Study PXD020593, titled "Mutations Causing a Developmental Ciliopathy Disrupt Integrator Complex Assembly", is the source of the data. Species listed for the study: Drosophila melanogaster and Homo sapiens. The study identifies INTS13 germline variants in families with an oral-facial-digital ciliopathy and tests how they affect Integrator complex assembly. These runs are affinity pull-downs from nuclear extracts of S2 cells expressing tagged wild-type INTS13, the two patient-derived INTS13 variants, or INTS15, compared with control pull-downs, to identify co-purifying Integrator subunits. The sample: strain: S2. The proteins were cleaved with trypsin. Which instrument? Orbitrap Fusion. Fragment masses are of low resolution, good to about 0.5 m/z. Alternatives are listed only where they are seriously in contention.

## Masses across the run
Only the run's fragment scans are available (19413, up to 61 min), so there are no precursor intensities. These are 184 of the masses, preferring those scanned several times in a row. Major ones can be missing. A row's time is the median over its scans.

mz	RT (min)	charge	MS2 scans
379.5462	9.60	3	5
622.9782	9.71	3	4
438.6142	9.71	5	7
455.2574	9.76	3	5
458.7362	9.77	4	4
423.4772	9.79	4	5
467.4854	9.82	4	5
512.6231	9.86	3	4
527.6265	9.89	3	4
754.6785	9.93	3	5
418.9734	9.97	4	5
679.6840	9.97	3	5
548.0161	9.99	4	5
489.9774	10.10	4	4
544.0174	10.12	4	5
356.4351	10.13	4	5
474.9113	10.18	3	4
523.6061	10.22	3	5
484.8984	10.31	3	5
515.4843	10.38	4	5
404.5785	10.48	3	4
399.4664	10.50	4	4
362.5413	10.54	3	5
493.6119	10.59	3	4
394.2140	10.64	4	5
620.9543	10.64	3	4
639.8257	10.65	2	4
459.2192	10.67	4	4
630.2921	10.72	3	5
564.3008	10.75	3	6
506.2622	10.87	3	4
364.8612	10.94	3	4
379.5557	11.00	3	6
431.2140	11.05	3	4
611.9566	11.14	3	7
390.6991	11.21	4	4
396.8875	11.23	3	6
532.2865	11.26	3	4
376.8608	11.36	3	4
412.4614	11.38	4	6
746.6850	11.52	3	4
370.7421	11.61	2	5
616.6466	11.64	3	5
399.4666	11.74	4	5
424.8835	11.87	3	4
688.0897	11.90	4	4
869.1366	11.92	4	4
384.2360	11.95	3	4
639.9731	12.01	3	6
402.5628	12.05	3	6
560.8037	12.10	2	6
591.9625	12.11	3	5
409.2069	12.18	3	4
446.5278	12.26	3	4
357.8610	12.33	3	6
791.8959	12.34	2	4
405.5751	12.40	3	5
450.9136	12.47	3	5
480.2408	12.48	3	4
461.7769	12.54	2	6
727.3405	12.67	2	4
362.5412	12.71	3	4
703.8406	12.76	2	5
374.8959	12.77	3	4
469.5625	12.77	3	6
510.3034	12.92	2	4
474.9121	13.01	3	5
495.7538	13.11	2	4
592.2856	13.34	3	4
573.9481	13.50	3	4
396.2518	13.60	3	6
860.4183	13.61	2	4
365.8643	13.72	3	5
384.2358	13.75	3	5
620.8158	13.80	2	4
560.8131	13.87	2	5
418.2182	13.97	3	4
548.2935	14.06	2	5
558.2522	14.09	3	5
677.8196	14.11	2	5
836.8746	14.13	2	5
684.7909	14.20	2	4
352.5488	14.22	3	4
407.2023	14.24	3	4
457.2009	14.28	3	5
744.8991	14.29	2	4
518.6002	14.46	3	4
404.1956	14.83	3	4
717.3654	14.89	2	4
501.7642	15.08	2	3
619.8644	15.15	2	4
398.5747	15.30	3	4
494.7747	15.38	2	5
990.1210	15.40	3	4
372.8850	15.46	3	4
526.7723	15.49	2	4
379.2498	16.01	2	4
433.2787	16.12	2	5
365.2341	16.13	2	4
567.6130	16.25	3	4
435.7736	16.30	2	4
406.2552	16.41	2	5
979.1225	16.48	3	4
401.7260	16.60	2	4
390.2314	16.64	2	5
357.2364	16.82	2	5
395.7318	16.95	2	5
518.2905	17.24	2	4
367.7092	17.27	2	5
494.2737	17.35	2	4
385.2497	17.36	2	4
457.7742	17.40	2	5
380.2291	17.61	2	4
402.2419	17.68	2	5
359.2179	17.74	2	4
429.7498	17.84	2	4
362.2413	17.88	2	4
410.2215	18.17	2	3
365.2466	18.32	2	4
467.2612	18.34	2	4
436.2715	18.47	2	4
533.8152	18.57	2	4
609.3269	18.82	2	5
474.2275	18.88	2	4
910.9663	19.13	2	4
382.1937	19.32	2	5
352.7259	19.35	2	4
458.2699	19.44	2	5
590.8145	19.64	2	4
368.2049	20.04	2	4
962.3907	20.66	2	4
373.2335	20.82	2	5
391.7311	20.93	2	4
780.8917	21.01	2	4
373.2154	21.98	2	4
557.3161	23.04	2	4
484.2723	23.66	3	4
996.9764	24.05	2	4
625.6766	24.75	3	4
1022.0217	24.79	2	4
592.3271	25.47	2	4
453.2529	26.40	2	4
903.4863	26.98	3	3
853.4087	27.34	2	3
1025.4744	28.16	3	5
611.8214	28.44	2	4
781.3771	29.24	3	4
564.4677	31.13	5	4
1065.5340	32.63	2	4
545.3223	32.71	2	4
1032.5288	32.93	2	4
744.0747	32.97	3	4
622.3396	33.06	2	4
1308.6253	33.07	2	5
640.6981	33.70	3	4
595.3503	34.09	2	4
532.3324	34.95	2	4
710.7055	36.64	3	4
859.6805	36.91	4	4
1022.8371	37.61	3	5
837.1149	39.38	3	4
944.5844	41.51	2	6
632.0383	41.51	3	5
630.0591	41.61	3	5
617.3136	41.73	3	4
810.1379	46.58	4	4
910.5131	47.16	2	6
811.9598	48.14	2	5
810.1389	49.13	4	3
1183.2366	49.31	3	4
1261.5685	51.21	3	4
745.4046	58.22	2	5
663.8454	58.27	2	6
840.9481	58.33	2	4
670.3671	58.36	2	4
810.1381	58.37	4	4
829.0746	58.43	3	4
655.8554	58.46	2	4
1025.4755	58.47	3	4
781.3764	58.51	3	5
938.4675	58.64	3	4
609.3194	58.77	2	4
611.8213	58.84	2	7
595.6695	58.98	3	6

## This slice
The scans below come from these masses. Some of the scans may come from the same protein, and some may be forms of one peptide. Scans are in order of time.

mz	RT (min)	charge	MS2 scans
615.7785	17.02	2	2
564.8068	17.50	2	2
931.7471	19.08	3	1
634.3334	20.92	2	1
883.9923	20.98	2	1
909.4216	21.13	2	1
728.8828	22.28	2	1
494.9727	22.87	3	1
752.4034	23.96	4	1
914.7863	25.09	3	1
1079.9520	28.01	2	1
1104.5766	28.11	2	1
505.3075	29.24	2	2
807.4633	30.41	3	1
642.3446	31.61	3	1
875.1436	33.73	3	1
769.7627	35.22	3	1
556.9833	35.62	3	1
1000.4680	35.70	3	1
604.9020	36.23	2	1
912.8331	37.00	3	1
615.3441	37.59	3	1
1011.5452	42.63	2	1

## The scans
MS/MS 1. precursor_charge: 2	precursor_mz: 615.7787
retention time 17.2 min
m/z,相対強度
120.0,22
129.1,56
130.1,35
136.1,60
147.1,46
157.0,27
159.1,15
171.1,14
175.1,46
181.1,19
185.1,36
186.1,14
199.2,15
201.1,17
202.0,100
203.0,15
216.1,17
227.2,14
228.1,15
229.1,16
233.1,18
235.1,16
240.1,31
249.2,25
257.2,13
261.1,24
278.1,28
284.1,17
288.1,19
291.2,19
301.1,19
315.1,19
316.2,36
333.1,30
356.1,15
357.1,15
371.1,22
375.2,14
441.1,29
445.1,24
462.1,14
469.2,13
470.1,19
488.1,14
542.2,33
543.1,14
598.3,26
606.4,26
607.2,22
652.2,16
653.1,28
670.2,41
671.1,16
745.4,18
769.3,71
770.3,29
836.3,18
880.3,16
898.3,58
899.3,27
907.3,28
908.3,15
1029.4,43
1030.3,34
Candidates, best first:
- SNMEVQTYMK: confident, 99%
From: Brahma associated protein 55kD (Bap55, Q7K012)
Labelled peaks:
129.1 y(1)-H2O
136.1 immonium Y
147.1 y(1)
202.0 b(2)
261.1 y(2)-NH3
278.1 y(2)
315.1 b(3)-H2O
333.1 b(3)
441.1 y(3)
445.1 b(4)-NH3
462.1 b(4)
542.2 y(4)
543.1 y(4) M+1
652.2 y(5)-H2O
670.2 y(5)
671.1 y(5) M+1
769.3 y(6)
770.3 y(6) M+1
898.3 y(7)
899.3 y(7) M+1
1029.4 y(8)
1030.3 y(8) M+1

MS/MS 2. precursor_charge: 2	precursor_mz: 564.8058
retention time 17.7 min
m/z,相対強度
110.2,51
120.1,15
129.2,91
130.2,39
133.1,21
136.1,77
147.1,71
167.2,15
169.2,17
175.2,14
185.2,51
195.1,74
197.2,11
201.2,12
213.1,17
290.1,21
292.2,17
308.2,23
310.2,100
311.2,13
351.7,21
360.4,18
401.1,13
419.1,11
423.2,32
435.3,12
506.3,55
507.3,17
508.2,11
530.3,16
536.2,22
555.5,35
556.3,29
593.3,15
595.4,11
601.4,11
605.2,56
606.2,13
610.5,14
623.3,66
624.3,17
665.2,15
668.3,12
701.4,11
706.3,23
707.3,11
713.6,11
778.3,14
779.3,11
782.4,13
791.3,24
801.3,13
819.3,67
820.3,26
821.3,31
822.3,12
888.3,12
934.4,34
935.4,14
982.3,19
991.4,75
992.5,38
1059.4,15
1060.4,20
Candidates, best first:
- HGIDLSPVYK: confident, 99%
From: Brahma associated protein 55kD (Bap55, Q7K012)
Labelled peaks:
129.2 y(1)-H2O
136.1 immonium Y
147.1 y(1)
167.2 a(2)
195.1 b(2)
290.1 b(3)-H2O
292.2 y(2)-H2O
308.2 b(3)
310.2 y(2)
423.2 b(4)
506.3 y(4)
507.3 y(4) M+1
536.2 b(5)
555.5 precursor-H2O(2+)
593.3 y(5)
605.2 b(6)-H2O
606.2 b(6)-H2O M+1
623.3 b(6)
624.3 b(6) M+1
706.3 y(6)
707.3 y(6) M+1
801.3 b(8)-H2O
819.3 b(8)
820.3 b(8) M+1
821.3 y(7)
822.3 y(7) M+1
934.4 y(8)
935.4 y(8) M+1
982.3 b(9)
991.4 y(9)
992.5 y(9) M+1

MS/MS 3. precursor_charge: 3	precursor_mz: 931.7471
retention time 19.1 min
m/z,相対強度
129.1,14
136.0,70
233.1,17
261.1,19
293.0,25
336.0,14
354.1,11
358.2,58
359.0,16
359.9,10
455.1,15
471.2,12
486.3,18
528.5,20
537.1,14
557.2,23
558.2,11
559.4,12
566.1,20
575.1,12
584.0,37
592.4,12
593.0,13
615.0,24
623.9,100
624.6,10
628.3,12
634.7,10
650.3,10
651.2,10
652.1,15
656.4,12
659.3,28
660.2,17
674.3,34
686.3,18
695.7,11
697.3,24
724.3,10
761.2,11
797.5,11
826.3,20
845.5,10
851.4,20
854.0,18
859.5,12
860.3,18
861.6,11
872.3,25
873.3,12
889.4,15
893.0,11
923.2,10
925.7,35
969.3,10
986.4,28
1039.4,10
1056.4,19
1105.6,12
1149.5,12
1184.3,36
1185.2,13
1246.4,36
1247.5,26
Candidates, best first:
- SEHTELEDDQYEAPYNWEAKPNK: confident, 99%
From: DNA-directed RNA polymerase II subunit RPB3 (Polr2C, O97183)
Labelled peaks:
136.0 immonium Y
261.1 y(2)
336.0 b(3)-H2O
354.1 b(3)
358.2 y(3)
359.0 y(3) M+1
455.1 b(4)
471.2 b(8)(2+)
486.3 y(4)
528.5 b(9)(2+)
557.2 y(5)
558.2 y(5) M+1
566.1 b(5)-H2O
584.0 b(5)
623.9 y(10)(2+)
659.3 y(11)(2+)
674.3 b(11)(2+)
686.3 y(6)
697.3 b(6)
724.3 y(12)(2+)
826.3 b(7)
872.3 y(7)
873.3 y(7) M+1
925.7 precursor-H2O(3+)
986.4 y(8)
1056.4 b(9)
1105.6 y(18)(2+)
1149.5 y(9)
1184.3 b(10)
1185.2 b(10) M+1
1246.4 y(10)
1247.5 y(10) M+1

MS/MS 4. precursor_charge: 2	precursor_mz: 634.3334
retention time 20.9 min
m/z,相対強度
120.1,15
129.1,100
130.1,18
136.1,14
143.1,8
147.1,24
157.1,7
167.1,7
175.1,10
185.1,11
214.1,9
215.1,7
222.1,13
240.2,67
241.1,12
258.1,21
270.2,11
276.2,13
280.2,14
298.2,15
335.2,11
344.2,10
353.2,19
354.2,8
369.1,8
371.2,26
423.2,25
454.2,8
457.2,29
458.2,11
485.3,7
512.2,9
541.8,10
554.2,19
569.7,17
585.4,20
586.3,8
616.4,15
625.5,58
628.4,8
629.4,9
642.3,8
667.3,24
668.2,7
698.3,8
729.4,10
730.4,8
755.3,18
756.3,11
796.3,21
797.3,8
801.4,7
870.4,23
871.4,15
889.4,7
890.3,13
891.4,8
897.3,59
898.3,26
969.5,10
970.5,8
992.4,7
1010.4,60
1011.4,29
Candidates, best first:
- EKLTELMFEK: confident, 99%
From: Brahma associated protein 55kD (Bap55, Q7K012)
Labelled peaks:
120.1 immonium F
129.1 y(1)-H2O
147.1 y(1)
240.2 b(2)-H2O
258.1 b(2)
276.2 y(2)
353.2 b(3)-H2O
371.2 b(3)
423.2 y(3)
454.2 b(4)-H2O
554.2 y(4)
625.5 precursor-H2O(2+)
667.3 y(5)
668.2 y(5) M+1
796.3 y(6)
797.3 y(6) M+1
897.3 y(7)
898.3 y(7) M+1
1010.4 y(8)
1011.4 y(8) M+1

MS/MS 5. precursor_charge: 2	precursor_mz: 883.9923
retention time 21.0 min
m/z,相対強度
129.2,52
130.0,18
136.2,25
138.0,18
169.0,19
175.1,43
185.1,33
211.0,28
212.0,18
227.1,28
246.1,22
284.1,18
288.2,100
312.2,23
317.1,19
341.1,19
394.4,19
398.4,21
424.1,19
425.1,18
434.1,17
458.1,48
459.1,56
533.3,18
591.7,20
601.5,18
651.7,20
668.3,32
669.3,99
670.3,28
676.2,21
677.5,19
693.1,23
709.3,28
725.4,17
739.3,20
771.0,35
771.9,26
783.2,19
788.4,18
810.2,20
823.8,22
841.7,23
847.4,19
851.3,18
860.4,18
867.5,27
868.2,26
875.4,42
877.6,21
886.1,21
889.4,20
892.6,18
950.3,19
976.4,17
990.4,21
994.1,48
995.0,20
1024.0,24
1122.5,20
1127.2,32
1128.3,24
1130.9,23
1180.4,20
Candidates, best first: no peptide assigned

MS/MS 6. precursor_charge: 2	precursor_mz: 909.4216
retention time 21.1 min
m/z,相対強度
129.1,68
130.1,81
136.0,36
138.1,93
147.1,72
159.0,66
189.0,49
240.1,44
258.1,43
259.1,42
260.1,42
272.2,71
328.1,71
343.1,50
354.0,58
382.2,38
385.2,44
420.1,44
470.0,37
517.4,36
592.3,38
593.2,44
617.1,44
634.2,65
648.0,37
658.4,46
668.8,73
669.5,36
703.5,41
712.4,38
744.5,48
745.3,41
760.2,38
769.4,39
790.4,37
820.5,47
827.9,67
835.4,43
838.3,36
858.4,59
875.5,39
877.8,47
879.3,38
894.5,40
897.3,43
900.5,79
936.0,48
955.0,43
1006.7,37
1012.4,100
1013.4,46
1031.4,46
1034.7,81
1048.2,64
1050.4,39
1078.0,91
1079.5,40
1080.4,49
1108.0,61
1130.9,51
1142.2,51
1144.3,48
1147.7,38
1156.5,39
Candidates, best first:
- EQSTEYYQQLQC[+57.0215]IK: tentative, 55%
From: Mediator of RNA polymerase II transcription subunit 12 (kto, Q9VW47), if the peptide is right
Labelled peaks:
136.0 immonium Y
147.1 y(1)
240.1 b(2)-H2O
258.1 b(2)
260.1 y(2)
420.1 y(3)
900.5 precursor-H2O(2+)
1080.4 y(8)

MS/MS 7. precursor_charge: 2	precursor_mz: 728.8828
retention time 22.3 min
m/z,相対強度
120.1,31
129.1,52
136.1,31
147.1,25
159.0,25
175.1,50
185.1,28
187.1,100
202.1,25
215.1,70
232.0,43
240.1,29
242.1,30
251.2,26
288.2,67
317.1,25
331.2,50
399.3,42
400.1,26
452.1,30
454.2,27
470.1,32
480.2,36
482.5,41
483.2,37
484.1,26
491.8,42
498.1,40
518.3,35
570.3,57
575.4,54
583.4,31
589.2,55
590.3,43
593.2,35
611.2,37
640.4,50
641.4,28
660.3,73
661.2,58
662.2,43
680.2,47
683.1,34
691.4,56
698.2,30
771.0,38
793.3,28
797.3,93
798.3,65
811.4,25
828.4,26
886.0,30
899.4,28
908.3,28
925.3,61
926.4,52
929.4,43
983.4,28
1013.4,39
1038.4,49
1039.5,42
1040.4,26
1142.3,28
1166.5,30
Candidates, best first:
- AC[+57.0215]VLNSELPANIR: fairly confident, 90%
From: Probable ATP-dependent RNA helicase DDX56 (Ddx56, Q9VRI0)
Labelled peaks:
175.1 y(1)
232.0 b(2)
288.2 y(2)
331.2 b(3)
570.3 y(5)
899.4 y(8)
1013.4 y(9)

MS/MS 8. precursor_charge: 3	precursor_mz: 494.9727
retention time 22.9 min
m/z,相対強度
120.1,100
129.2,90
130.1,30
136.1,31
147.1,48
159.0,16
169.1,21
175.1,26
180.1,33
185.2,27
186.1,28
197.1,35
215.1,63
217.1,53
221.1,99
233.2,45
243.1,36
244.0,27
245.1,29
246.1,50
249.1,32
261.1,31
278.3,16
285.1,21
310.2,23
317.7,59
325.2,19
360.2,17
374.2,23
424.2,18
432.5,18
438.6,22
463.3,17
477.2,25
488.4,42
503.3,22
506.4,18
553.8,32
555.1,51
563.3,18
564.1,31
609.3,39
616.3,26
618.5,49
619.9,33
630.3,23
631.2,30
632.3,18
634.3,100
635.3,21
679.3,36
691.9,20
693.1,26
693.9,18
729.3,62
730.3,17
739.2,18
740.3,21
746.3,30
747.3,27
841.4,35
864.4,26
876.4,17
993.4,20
Candidates, best first:
- PFLNGLTGKPVLVK: confident, 99%
From: Small nuclear ribonucleoprotein F (SmF, Q24297)
Labelled peaks:
120.1 immonium F
147.1 y(1)
217.1 a(2)
245.1 b(2)
246.1 y(2)
278.3 y(5)(2+)
506.4 y(10)(2+)
555.1 y(5)
563.3 y(11)(2+) or b(11)(2+)
740.3 y(7)
841.4 y(8)

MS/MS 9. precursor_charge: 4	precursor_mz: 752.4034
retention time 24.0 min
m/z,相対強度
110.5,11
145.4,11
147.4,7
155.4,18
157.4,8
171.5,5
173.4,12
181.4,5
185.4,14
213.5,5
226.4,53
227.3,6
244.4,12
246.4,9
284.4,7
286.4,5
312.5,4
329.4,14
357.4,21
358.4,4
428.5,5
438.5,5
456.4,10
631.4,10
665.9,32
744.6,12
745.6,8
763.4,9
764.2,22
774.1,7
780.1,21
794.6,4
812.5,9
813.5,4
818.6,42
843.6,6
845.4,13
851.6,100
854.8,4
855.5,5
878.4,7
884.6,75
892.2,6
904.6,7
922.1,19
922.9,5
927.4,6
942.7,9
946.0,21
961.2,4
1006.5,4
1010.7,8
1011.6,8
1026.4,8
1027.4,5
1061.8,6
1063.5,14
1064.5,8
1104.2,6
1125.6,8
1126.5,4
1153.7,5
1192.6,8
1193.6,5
Candidates, best first:
- ATALVVDSGATHTSAVPVHEGYVLSQAVVK: confident, 99%
From: Brahma associated protein 55kD (Bap55, Q7K012)
Labelled peaks:
110.5 immonium H
145.4 a(2)
147.4 y(1)
155.4 b(2)-H2O
173.4 b(2) or y(3)(2+)
226.4 b(3)-H2O
244.4 b(3)
246.4 y(2)
329.4 a(4)
357.4 b(4)
358.4 b(4) M+1
438.5 b(5)-H2O
456.4 b(5)
631.4 y(6)
744.6 y(7)
780.1 y(23)(3+)
843.6 y(8)
851.6 y(25)(3+)
884.6 y(26)(3+)
892.2 y(17)(2+)
922.1 y(27)(3+)
942.7 y(18)(2+)
946.0 y(28)(3+)
1061.8 y(20)(2+)
1063.5 y(10)
1064.5 y(10) M+1
1125.6 y(22)(2+)

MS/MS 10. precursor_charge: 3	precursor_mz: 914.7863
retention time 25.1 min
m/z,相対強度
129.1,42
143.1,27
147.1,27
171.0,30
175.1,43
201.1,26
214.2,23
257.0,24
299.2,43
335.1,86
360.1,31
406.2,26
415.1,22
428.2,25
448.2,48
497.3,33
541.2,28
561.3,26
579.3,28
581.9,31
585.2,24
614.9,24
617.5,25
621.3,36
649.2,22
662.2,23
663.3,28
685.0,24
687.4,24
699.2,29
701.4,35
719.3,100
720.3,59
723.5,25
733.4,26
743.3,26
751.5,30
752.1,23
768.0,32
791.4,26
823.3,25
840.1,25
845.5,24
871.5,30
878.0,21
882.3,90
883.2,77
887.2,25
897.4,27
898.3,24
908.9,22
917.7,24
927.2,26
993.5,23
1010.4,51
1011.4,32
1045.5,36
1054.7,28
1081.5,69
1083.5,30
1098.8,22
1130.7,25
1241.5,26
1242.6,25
Candidates, best first:
- GLQQGTTDKDLVNMC[+57.0215]AQYGTIISTK: confident, 99%
From: Protein alan shepard (shep, Q8MSV2)
Labelled peaks:
129.1 y(1)-H2O
143.1 a(2)
147.1 y(1)
171.0 b(2)
214.2 b(4)(2+)
299.2 b(3)
335.1 y(3)
360.1 y(7)(2+)
448.2 y(4)
541.2 y(10)(2+)
561.3 y(5)
579.3 b(11)(2+)
585.2 b(6)
621.3 y(11)(2+)
662.2 y(6)
719.3 y(7)
720.3 y(7) M+1
751.5 b(14)(2+)
882.3 y(8)
908.9 precursor-H2O(3+)
993.5 y(9)-NH3
1010.4 y(9)
1011.4 y(9) M+1
1081.5 y(10)
1241.5 y(11)
1242.6 y(11) M+1

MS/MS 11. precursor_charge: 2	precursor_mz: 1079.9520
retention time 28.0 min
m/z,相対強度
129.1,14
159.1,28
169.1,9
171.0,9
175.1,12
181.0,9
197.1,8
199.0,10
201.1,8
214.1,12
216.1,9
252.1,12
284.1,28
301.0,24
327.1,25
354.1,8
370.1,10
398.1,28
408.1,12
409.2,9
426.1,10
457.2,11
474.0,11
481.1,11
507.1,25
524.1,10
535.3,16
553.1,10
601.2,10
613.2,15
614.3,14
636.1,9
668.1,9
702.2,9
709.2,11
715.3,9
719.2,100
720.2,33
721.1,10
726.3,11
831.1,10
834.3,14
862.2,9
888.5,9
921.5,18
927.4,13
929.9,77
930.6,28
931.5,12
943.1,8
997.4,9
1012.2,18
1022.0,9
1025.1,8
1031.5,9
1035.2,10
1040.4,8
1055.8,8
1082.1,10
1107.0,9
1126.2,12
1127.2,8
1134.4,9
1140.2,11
Candidates, best first:
- WNPTAGVC[+57.0215]FEYDPDNSMR: confident, 99%
From: DNA-directed RNA polymerase II subunit RPB3 (Polr2C, O97183)
Labelled peaks:
175.1 y(1)
284.1 b(2)-NH3
301.0 b(2)
370.1 a(3)
398.1 b(3)
481.1 b(4)-H2O
507.1 y(4)
553.1 b(5)-NH3
702.2 y(6)-NH3
709.2 b(7)-NH3
719.2 y(6)
720.2 y(6) M+1
726.3 b(7)
834.3 y(7)
929.9 y(16)(2+)
997.4 y(8)
1126.2 y(9)
1127.2 y(9) M+1

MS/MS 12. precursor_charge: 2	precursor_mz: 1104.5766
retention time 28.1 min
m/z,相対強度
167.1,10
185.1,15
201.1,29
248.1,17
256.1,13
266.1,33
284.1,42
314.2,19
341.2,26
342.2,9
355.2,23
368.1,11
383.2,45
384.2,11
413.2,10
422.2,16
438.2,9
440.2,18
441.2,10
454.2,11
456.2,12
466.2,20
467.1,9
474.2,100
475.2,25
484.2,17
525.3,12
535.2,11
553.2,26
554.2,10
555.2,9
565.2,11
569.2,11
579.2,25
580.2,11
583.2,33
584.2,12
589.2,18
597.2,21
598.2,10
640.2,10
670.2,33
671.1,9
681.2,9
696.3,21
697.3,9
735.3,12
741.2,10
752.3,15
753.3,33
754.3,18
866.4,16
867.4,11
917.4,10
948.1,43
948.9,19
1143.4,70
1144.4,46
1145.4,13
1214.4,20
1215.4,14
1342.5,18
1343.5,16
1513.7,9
Candidates, best first:
- AEIPSVVGIGAAPETNLDPETK: confident, 99%
From: Brahma associated protein 55kD (Bap55, Q7K012)
Labelled peaks:
201.1 b(2)
248.1 y(2)
314.2 b(3)
383.2 a(4)
456.2 y(4)-H2O
474.2 y(4)
475.2 y(4) M+1
569.2 a(6)
579.2 b(6)-H2O
580.2 b(6)-H2O M+1
589.2 y(5)
597.2 b(6)
598.2 b(6) M+1
696.3 b(7)
697.3 b(7) M+1
735.3 b(8)-H2O
753.3 b(8)
754.3 b(8) M+1
866.4 b(9)
867.4 b(9) M+1
917.4 y(8)
948.1 y(19)(2+)
1143.4 y(10)
1144.4 y(10) M+1
1214.4 y(11)
1215.4 y(11) M+1
1342.5 y(13)
1343.5 y(13) M+1

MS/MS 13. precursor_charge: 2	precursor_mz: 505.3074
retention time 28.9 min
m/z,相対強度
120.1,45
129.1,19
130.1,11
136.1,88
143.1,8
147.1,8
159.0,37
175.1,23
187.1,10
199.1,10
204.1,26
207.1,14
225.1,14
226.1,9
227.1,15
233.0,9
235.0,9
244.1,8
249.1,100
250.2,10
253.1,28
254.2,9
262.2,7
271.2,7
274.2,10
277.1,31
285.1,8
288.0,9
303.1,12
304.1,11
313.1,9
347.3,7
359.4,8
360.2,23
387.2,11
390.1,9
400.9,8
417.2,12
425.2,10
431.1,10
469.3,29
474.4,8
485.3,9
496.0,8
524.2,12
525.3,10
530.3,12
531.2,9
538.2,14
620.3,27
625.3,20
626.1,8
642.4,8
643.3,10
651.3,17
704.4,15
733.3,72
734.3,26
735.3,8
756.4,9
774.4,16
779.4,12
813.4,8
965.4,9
Candidates, best first:
- YILLFGVGK: confident, 99%
From: Mediator of RNA polymerase II transcription subunit 12 (kto, Q9VW47)
Labelled peaks:
120.1 immonium F
129.1 y(1)-H2O
147.1 y(1)
187.1 y(2)-NH3
204.1 y(2)
249.1 a(2)
277.1 b(2)
285.1 y(3)-H2O
303.1 y(3)
360.2 y(4)
390.1 b(3)
485.3 b(4)-H2O
620.3 y(6)
733.3 y(7)
734.3 y(7) M+1

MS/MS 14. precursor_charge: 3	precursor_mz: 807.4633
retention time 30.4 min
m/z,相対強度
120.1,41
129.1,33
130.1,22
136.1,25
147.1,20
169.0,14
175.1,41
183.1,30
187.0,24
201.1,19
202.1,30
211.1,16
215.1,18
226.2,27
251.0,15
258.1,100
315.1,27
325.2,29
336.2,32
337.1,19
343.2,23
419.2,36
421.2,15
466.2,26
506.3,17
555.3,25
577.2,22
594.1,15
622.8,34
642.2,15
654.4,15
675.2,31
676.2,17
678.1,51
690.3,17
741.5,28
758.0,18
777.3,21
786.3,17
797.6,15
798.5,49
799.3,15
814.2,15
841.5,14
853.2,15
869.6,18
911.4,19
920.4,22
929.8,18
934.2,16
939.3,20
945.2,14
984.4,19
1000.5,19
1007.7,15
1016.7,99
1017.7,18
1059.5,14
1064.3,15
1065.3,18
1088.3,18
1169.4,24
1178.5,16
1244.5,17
Relative to scan 8, this peptide measures about 937.47 Da heavier. Shared peaks include scan 8's y(1), y(5) and y(8).
Candidates, best first:
- [+42.0106]-SAGMPINPKPFLNGLTGKPVLVK: confident, 99%
From: Small nuclear ribonucleoprotein F (SmF, Q24297)
Labelled peaks:
120.1 immonium F
129.1 y(1)-H2O
147.1 y(1)
183.1 b(2)-H2O
201.1 b(2)
258.1 b(3)
555.3 y(5)
622.8 b(18)(3+)
678.1 y(19)(3+)
841.5 y(8)
869.6 b(17)(2+)
920.4 b(9)-H2O
1016.7 y(19)(2+)
1088.3 b(21)(2+)

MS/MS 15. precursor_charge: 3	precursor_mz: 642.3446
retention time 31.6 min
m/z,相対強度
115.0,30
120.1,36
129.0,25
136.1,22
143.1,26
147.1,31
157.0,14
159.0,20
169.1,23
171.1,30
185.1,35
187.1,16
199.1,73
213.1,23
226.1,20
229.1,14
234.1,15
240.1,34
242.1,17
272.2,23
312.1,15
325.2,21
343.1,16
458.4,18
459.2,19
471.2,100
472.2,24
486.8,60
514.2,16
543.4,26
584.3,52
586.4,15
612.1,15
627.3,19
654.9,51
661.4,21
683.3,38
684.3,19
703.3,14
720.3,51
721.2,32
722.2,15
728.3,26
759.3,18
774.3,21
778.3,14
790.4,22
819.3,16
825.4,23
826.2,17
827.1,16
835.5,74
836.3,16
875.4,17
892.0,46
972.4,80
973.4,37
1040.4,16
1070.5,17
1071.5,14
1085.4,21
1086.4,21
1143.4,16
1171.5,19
Candidates, best first:
- AAIDVFHMEEVVLPGAVK: confident, 99%
From: Mediator of RNA polymerase II transcription subunit 12 (kto, Q9VW47)
Labelled peaks:
115.0 a(2)
120.1 immonium F
143.1 b(2)
147.1 y(1)
159.0 y(3)(2+)
229.1 y(2)-NH3
343.1 a(4)
471.2 y(5)
472.2 y(5) M+1
584.3 y(6)
586.4 y(11)(2+)
654.9 y(12)(2+)
683.3 y(7)
684.3 y(7) M+1
728.3 y(13)(2+) or b(13)(2+)
778.3 y(14)(2+)
835.5 y(15)(2+)
892.0 y(16)(2+)
1040.4 y(10)
1143.4 b(10)
1171.5 y(11)

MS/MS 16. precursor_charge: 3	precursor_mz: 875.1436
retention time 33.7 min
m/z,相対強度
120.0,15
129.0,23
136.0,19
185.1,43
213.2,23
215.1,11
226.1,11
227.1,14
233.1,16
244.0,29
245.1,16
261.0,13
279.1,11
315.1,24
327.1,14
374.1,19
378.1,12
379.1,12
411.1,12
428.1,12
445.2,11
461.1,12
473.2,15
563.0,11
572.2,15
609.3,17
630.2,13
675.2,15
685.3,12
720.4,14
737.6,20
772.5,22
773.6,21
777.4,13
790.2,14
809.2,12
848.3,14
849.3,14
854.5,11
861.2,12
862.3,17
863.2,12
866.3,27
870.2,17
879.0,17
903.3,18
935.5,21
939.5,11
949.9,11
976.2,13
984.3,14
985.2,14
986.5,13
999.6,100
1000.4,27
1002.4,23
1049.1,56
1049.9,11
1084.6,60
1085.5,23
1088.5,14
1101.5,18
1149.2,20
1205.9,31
Candidates, best first:
- VLNEAVGALMWHTIILTKEDLEK: fairly confident, 90%
From: C-terminal-binding protein (CtBP, O46036)
Labelled peaks:
129.0 y(1)-H2O
185.1 a(2)
213.2 b(2)
327.1 b(3)
609.3 b(6)-NH3
720.4 y(12)(2+)
862.3 y(7)
863.2 y(7) M+1
879.0 y(14)(2+)
935.5 y(15)(2+)
999.6 y(17)(2+)
1049.1 y(18)(2+)
1084.6 y(19)(2+)
1088.5 y(9)
1149.2 y(20)(2+)
1205.9 y(21)(2+)

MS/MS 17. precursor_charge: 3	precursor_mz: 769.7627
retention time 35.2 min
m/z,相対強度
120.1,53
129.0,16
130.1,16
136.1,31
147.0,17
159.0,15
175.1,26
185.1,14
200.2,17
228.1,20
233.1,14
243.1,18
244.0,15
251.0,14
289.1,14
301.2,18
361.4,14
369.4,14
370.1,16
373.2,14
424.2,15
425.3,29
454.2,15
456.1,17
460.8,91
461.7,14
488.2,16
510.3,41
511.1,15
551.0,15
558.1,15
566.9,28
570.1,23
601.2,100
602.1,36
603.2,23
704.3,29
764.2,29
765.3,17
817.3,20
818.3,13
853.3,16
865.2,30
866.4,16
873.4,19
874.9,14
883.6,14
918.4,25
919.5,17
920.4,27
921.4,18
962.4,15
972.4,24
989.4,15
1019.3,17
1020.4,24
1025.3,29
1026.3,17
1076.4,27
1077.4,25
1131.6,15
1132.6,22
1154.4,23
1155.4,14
Candidates, best first:
- HLPPIYQAVLVSATLTDDVVR: confident, 99%
From: Probable ATP-dependent RNA helicase DDX56 (Ddx56, Q9VRI0)
Labelled peaks:
136.1 immonium Y
175.1 y(1)
233.1 b(2)-H2O
251.0 b(2)
361.4 b(6)(2+)
373.2 y(3)
425.3 b(7)(2+)
460.8 b(8)(2+)
488.2 y(4)
510.3 b(9)(2+)
566.9 b(10)(2+)
603.2 y(5)
704.3 y(6)
817.3 y(7)
818.3 y(7) M+1
918.4 y(8)
919.5 y(8) M+1
920.4 b(8)
921.4 b(8) M+1
972.4 y(9)-NH3
989.4 y(9)
1076.4 y(10)
1132.6 b(10)

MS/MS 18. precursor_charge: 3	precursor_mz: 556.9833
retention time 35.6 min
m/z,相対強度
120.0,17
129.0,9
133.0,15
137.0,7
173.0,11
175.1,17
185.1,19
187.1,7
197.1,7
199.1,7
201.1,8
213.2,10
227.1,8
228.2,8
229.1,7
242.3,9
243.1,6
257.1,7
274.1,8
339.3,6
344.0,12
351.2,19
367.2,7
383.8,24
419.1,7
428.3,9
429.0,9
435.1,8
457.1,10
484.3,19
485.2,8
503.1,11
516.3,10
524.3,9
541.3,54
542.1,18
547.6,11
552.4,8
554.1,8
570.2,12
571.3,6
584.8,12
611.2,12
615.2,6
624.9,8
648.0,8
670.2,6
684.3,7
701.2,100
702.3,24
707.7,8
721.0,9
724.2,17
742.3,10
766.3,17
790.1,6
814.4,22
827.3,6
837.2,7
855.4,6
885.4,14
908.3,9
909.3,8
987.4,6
Candidates, best first:
- LVEDLLTAIC[+57.0215]GPLVR: confident, 99%
From: Gamma-tubulin complex component 3 (Grip91, Q9XYP8)
Labelled peaks:
175.1 y(1)
185.1 a(2)
213.2 b(2)
257.1 y(2)-NH3
274.1 y(2)
351.2 y(6)(2+)
383.8 b(7)-H2O(2+)
428.3 b(8)(2+)
457.1 b(4)
484.3 y(4)
485.2 y(4) M+1
524.3 y(5)-NH3
541.3 y(5)
542.1 y(5) M+1
570.2 b(5)
684.3 y(6)-NH3
701.2 y(6)
702.3 y(6) M+1
814.4 y(7)
855.4 b(8)
885.4 y(8)

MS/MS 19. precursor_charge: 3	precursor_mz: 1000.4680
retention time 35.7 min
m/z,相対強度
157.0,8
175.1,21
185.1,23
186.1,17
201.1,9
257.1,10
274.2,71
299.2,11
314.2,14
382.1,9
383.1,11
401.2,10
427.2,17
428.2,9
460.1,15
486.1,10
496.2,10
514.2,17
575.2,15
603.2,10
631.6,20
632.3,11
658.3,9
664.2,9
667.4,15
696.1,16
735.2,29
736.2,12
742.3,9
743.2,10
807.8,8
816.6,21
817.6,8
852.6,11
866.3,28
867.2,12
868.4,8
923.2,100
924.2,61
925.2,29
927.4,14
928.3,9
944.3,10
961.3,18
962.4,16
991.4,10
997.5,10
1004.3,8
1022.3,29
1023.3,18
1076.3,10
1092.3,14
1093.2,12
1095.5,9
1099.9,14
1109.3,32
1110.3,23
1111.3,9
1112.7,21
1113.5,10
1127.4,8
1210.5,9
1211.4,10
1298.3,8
Candidates, best first:
- IAESLFDNAMLGAGQLASTSVGMC[+57.0215]DADVR: confident, 99%
From: Brahma associated protein 55kD (Bap55, Q7K012)
Labelled peaks:
157.0 a(2) or y(1)-H2O
175.1 y(1)
185.1 b(2)
257.1 y(2)-NH3
274.2 y(2)
314.2 b(3)
383.1 b(4)-H2O
401.2 b(4)
460.1 y(4)
496.2 b(5)-H2O
514.2 b(5)
575.2 y(5)
696.1 b(14)(2+)
735.2 y(6)
736.2 y(6) M+1
816.6 b(16)(2+)
866.3 y(7)
867.2 y(7) M+1
923.2 y(8)
924.2 y(8) M+1
944.3 b(9)-NH3
961.3 b(9)
1004.3 y(9)-H2O
1022.3 y(9)
1023.3 y(9) M+1
1092.3 b(10) or y(10)-NH3
1109.3 y(10)
1110.3 y(10) M+1
1112.7 y(22)(2+)
1210.5 y(11)

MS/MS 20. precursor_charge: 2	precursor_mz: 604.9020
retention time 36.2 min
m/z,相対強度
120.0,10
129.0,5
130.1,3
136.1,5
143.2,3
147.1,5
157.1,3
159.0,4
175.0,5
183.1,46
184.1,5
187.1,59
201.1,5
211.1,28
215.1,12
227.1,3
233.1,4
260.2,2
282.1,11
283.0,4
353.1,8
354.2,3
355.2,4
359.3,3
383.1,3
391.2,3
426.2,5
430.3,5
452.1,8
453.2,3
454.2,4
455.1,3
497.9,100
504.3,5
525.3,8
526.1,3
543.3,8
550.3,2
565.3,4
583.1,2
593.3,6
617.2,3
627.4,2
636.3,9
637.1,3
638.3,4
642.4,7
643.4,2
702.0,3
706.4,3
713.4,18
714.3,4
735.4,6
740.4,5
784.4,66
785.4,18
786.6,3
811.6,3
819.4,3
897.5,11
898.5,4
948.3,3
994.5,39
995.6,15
Candidates, best first:
- TIPIAAVLAVLK: confident, 99%
From: Mediator of RNA polymerase II transcription subunit 12 (kto, Q9VW47)
Labelled peaks:
129.0 y(1)-H2O
147.1 y(1)
187.1 a(2)
215.1 b(2)
260.2 y(2)
359.3 y(3)
430.3 y(4)
497.9 y(10)(2+)
525.3 y(5)-H2O
543.3 y(5)
638.3 a(7)
642.4 y(6)
643.4 y(6) M+1
713.4 y(7)
714.3 y(7) M+1
784.4 y(8)
785.4 y(8) M+1
897.5 y(9)
898.5 y(9) M+1
994.5 y(10)
995.6 y(10) M+1

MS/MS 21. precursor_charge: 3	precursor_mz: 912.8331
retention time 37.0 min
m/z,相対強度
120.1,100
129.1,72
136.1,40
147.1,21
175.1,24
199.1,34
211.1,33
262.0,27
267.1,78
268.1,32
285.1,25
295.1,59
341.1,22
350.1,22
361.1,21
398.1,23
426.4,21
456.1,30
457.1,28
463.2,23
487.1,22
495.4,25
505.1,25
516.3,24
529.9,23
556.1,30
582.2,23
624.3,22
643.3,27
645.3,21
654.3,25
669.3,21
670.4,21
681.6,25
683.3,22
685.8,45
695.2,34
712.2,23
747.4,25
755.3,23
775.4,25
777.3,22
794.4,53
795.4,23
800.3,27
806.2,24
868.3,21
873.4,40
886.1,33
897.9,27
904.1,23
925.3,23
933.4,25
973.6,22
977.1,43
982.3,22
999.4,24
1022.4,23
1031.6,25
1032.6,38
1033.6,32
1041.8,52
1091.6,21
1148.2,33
Candidates, best first:
- FFFNVESAGALKPENIVVMGVQVLK: confident, 99%
From: DNA-directed RNA polymerase II subunit RPB3 (Polr2C, O97183)
Labelled peaks:
120.1 immonium F
129.1 y(1)-H2O
147.1 y(1)
267.1 a(2)
295.1 b(2)
487.1 y(4)
556.1 b(4)
643.3 y(6)
777.3 y(14)(2+)
873.4 y(8)
897.9 y(17)(2+)
933.4 y(18)(2+)
977.1 y(19)(2+)
982.3 b(18)(2+) or b(9)-NH3
999.4 b(9)
1041.8 y(20)(2+)
1148.2 y(22)(2+)

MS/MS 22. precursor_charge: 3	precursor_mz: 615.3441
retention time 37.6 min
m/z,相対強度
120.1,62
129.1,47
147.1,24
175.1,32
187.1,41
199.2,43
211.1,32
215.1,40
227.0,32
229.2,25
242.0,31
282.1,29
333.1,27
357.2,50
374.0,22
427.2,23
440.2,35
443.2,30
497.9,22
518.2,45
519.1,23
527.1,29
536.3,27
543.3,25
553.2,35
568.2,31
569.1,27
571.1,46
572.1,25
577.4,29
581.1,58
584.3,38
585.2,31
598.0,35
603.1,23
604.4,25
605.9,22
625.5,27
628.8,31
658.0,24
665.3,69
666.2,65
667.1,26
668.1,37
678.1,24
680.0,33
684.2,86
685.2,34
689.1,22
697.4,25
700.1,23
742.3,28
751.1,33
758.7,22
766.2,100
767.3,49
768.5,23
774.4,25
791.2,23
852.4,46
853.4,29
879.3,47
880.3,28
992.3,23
Candidates, best first:
- QLESLLPALITFANEGK: confident, 98%
From: Serine/threonine-protein kinase ATM (tefu, Q5EAK6)
Labelled peaks:
120.1 immonium F
147.1 y(1)
242.0 b(2)
333.1 y(3)
427.2 b(8)(2+)
440.2 y(8)(2+)
518.2 y(5)
553.2 b(5)-H2O
571.1 b(5)
665.3 y(6)
684.2 b(6)
685.2 b(6) M+1
766.2 y(7)
767.3 y(7) M+1
852.4 b(8)
853.4 b(8) M+1
879.3 y(8)
880.3 y(8) M+1
992.3 y(9)

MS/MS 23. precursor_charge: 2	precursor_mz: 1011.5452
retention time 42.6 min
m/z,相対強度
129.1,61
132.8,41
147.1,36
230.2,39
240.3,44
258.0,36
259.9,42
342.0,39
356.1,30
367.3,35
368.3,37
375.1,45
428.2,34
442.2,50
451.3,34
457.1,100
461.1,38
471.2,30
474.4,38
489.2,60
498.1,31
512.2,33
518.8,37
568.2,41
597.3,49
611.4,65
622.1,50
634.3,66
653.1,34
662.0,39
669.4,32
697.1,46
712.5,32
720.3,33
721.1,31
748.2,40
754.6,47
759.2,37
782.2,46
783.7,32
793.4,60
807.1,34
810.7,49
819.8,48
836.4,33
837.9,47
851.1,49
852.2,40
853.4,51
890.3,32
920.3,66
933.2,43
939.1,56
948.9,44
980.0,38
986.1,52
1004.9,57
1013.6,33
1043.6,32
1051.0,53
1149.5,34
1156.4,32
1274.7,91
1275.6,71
Candidates, best first:
- MPLDYQPFLGLILTC[+57.0215]LK: fairly confident, 90%
From: Mediator of RNA polymerase II transcription subunit 12 (kto, Q9VW47)
Labelled peaks:
129.1 y(1)-H2O
147.1 y(1)
342.0 b(3)
457.1 b(4)
634.3 y(5)
748.2 b(6)
783.7 y(13)(2+)
1274.7 y(11)

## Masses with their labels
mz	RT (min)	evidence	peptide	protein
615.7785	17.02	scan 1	SNMEVQTYMK	Bap55
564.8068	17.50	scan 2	HGIDLSPVYK	Bap55
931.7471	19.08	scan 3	SEHTELEDDQYEAPYNWEAKPNK	Polr2C
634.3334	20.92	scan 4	EKLTELMFEK	Bap55
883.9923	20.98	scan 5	unknown	-
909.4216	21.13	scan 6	EQSTEYYQQLQC[+57.0215]IK (uncertain)	kto, if the peptide is right
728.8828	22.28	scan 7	AC[+57.0215]VLNSELPANIR	Ddx56
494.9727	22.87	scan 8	PFLNGLTGKPVLVK	SmF
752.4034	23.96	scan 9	ATALVVDSGATHTSAVPVHEGYVLSQAVVK	Bap55
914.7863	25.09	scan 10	GLQQGTTDKDLVNMC[+57.0215]AQYGTIISTK	shep
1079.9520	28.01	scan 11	WNPTAGVC[+57.0215]FEYDPDNSMR	Polr2C
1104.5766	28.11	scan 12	AEIPSVVGIGAAPETNLDPETK	Bap55
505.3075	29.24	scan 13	YILLFGVGK	kto
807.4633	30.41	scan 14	[+42.0106]-SAGMPINPKPFLNGLTGKPVLVK	SmF
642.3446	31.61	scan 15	AAIDVFHMEEVVLPGAVK	kto
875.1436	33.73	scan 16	VLNEAVGALMWHTIILTKEDLEK	CtBP
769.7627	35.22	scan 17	HLPPIYQAVLVSATLTDDVVR	Ddx56
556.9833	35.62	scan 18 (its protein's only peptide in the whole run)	LVEDLLTAIC[+57.0215]GPLVR	Grip91 (rests on one peptide)
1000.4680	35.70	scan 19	IAESLFDNAMLGAGQLASTSVGMC[+57.0215]DADVR	Bap55
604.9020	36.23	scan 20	TIPIAAVLAVLK	kto
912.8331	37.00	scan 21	FFFNVESAGALKPENIVVMGVQVLK	Polr2C
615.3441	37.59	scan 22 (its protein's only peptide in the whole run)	QLESLLPALITFANEGK	tefu (rests on one peptide)
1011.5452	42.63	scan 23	MPLDYQPFLGLILTC[+57.0215]LK	kto

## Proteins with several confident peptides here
- Scans 1, 2, 4, 9, 12 and 19: 6 peptides of Brahma associated protein 55kD (Bap55, Q7K012). These scans cover residues 37-58, 85-94, 139-148, 170-199, 218-227 and 309-337 of its 425 residues.
- Scans 3, 11 and 21: 3 peptides of DNA-directed RNA polymerase II subunit RPB3 (Polr2C, O97183). These scans cover residues 177-194 and 207-254 of its 275 residues.
- Scans 7 and 17: 2 peptides of Probable ATP-dependent RNA helicase DDX56 (Ddx56, Q9VRI0). These scans cover residues 187-207 and 285-297 of its 560 residues.
- Scans 8 and 14: 2 peptides of Small nuclear ribonucleoprotein F (SmF, Q24297). These scans cover residues 2-24 of its 88 residues.
- Scans 13, 15, 20 and 23: 4 peptides of Mediator of RNA polymerase II transcription subunit 12 (kto, Q9VW47). These scans cover residues 853-861, 1309-1320, 1524-1541 and 1623-1639 of its 2531 residues. Scan 6 may belong here too.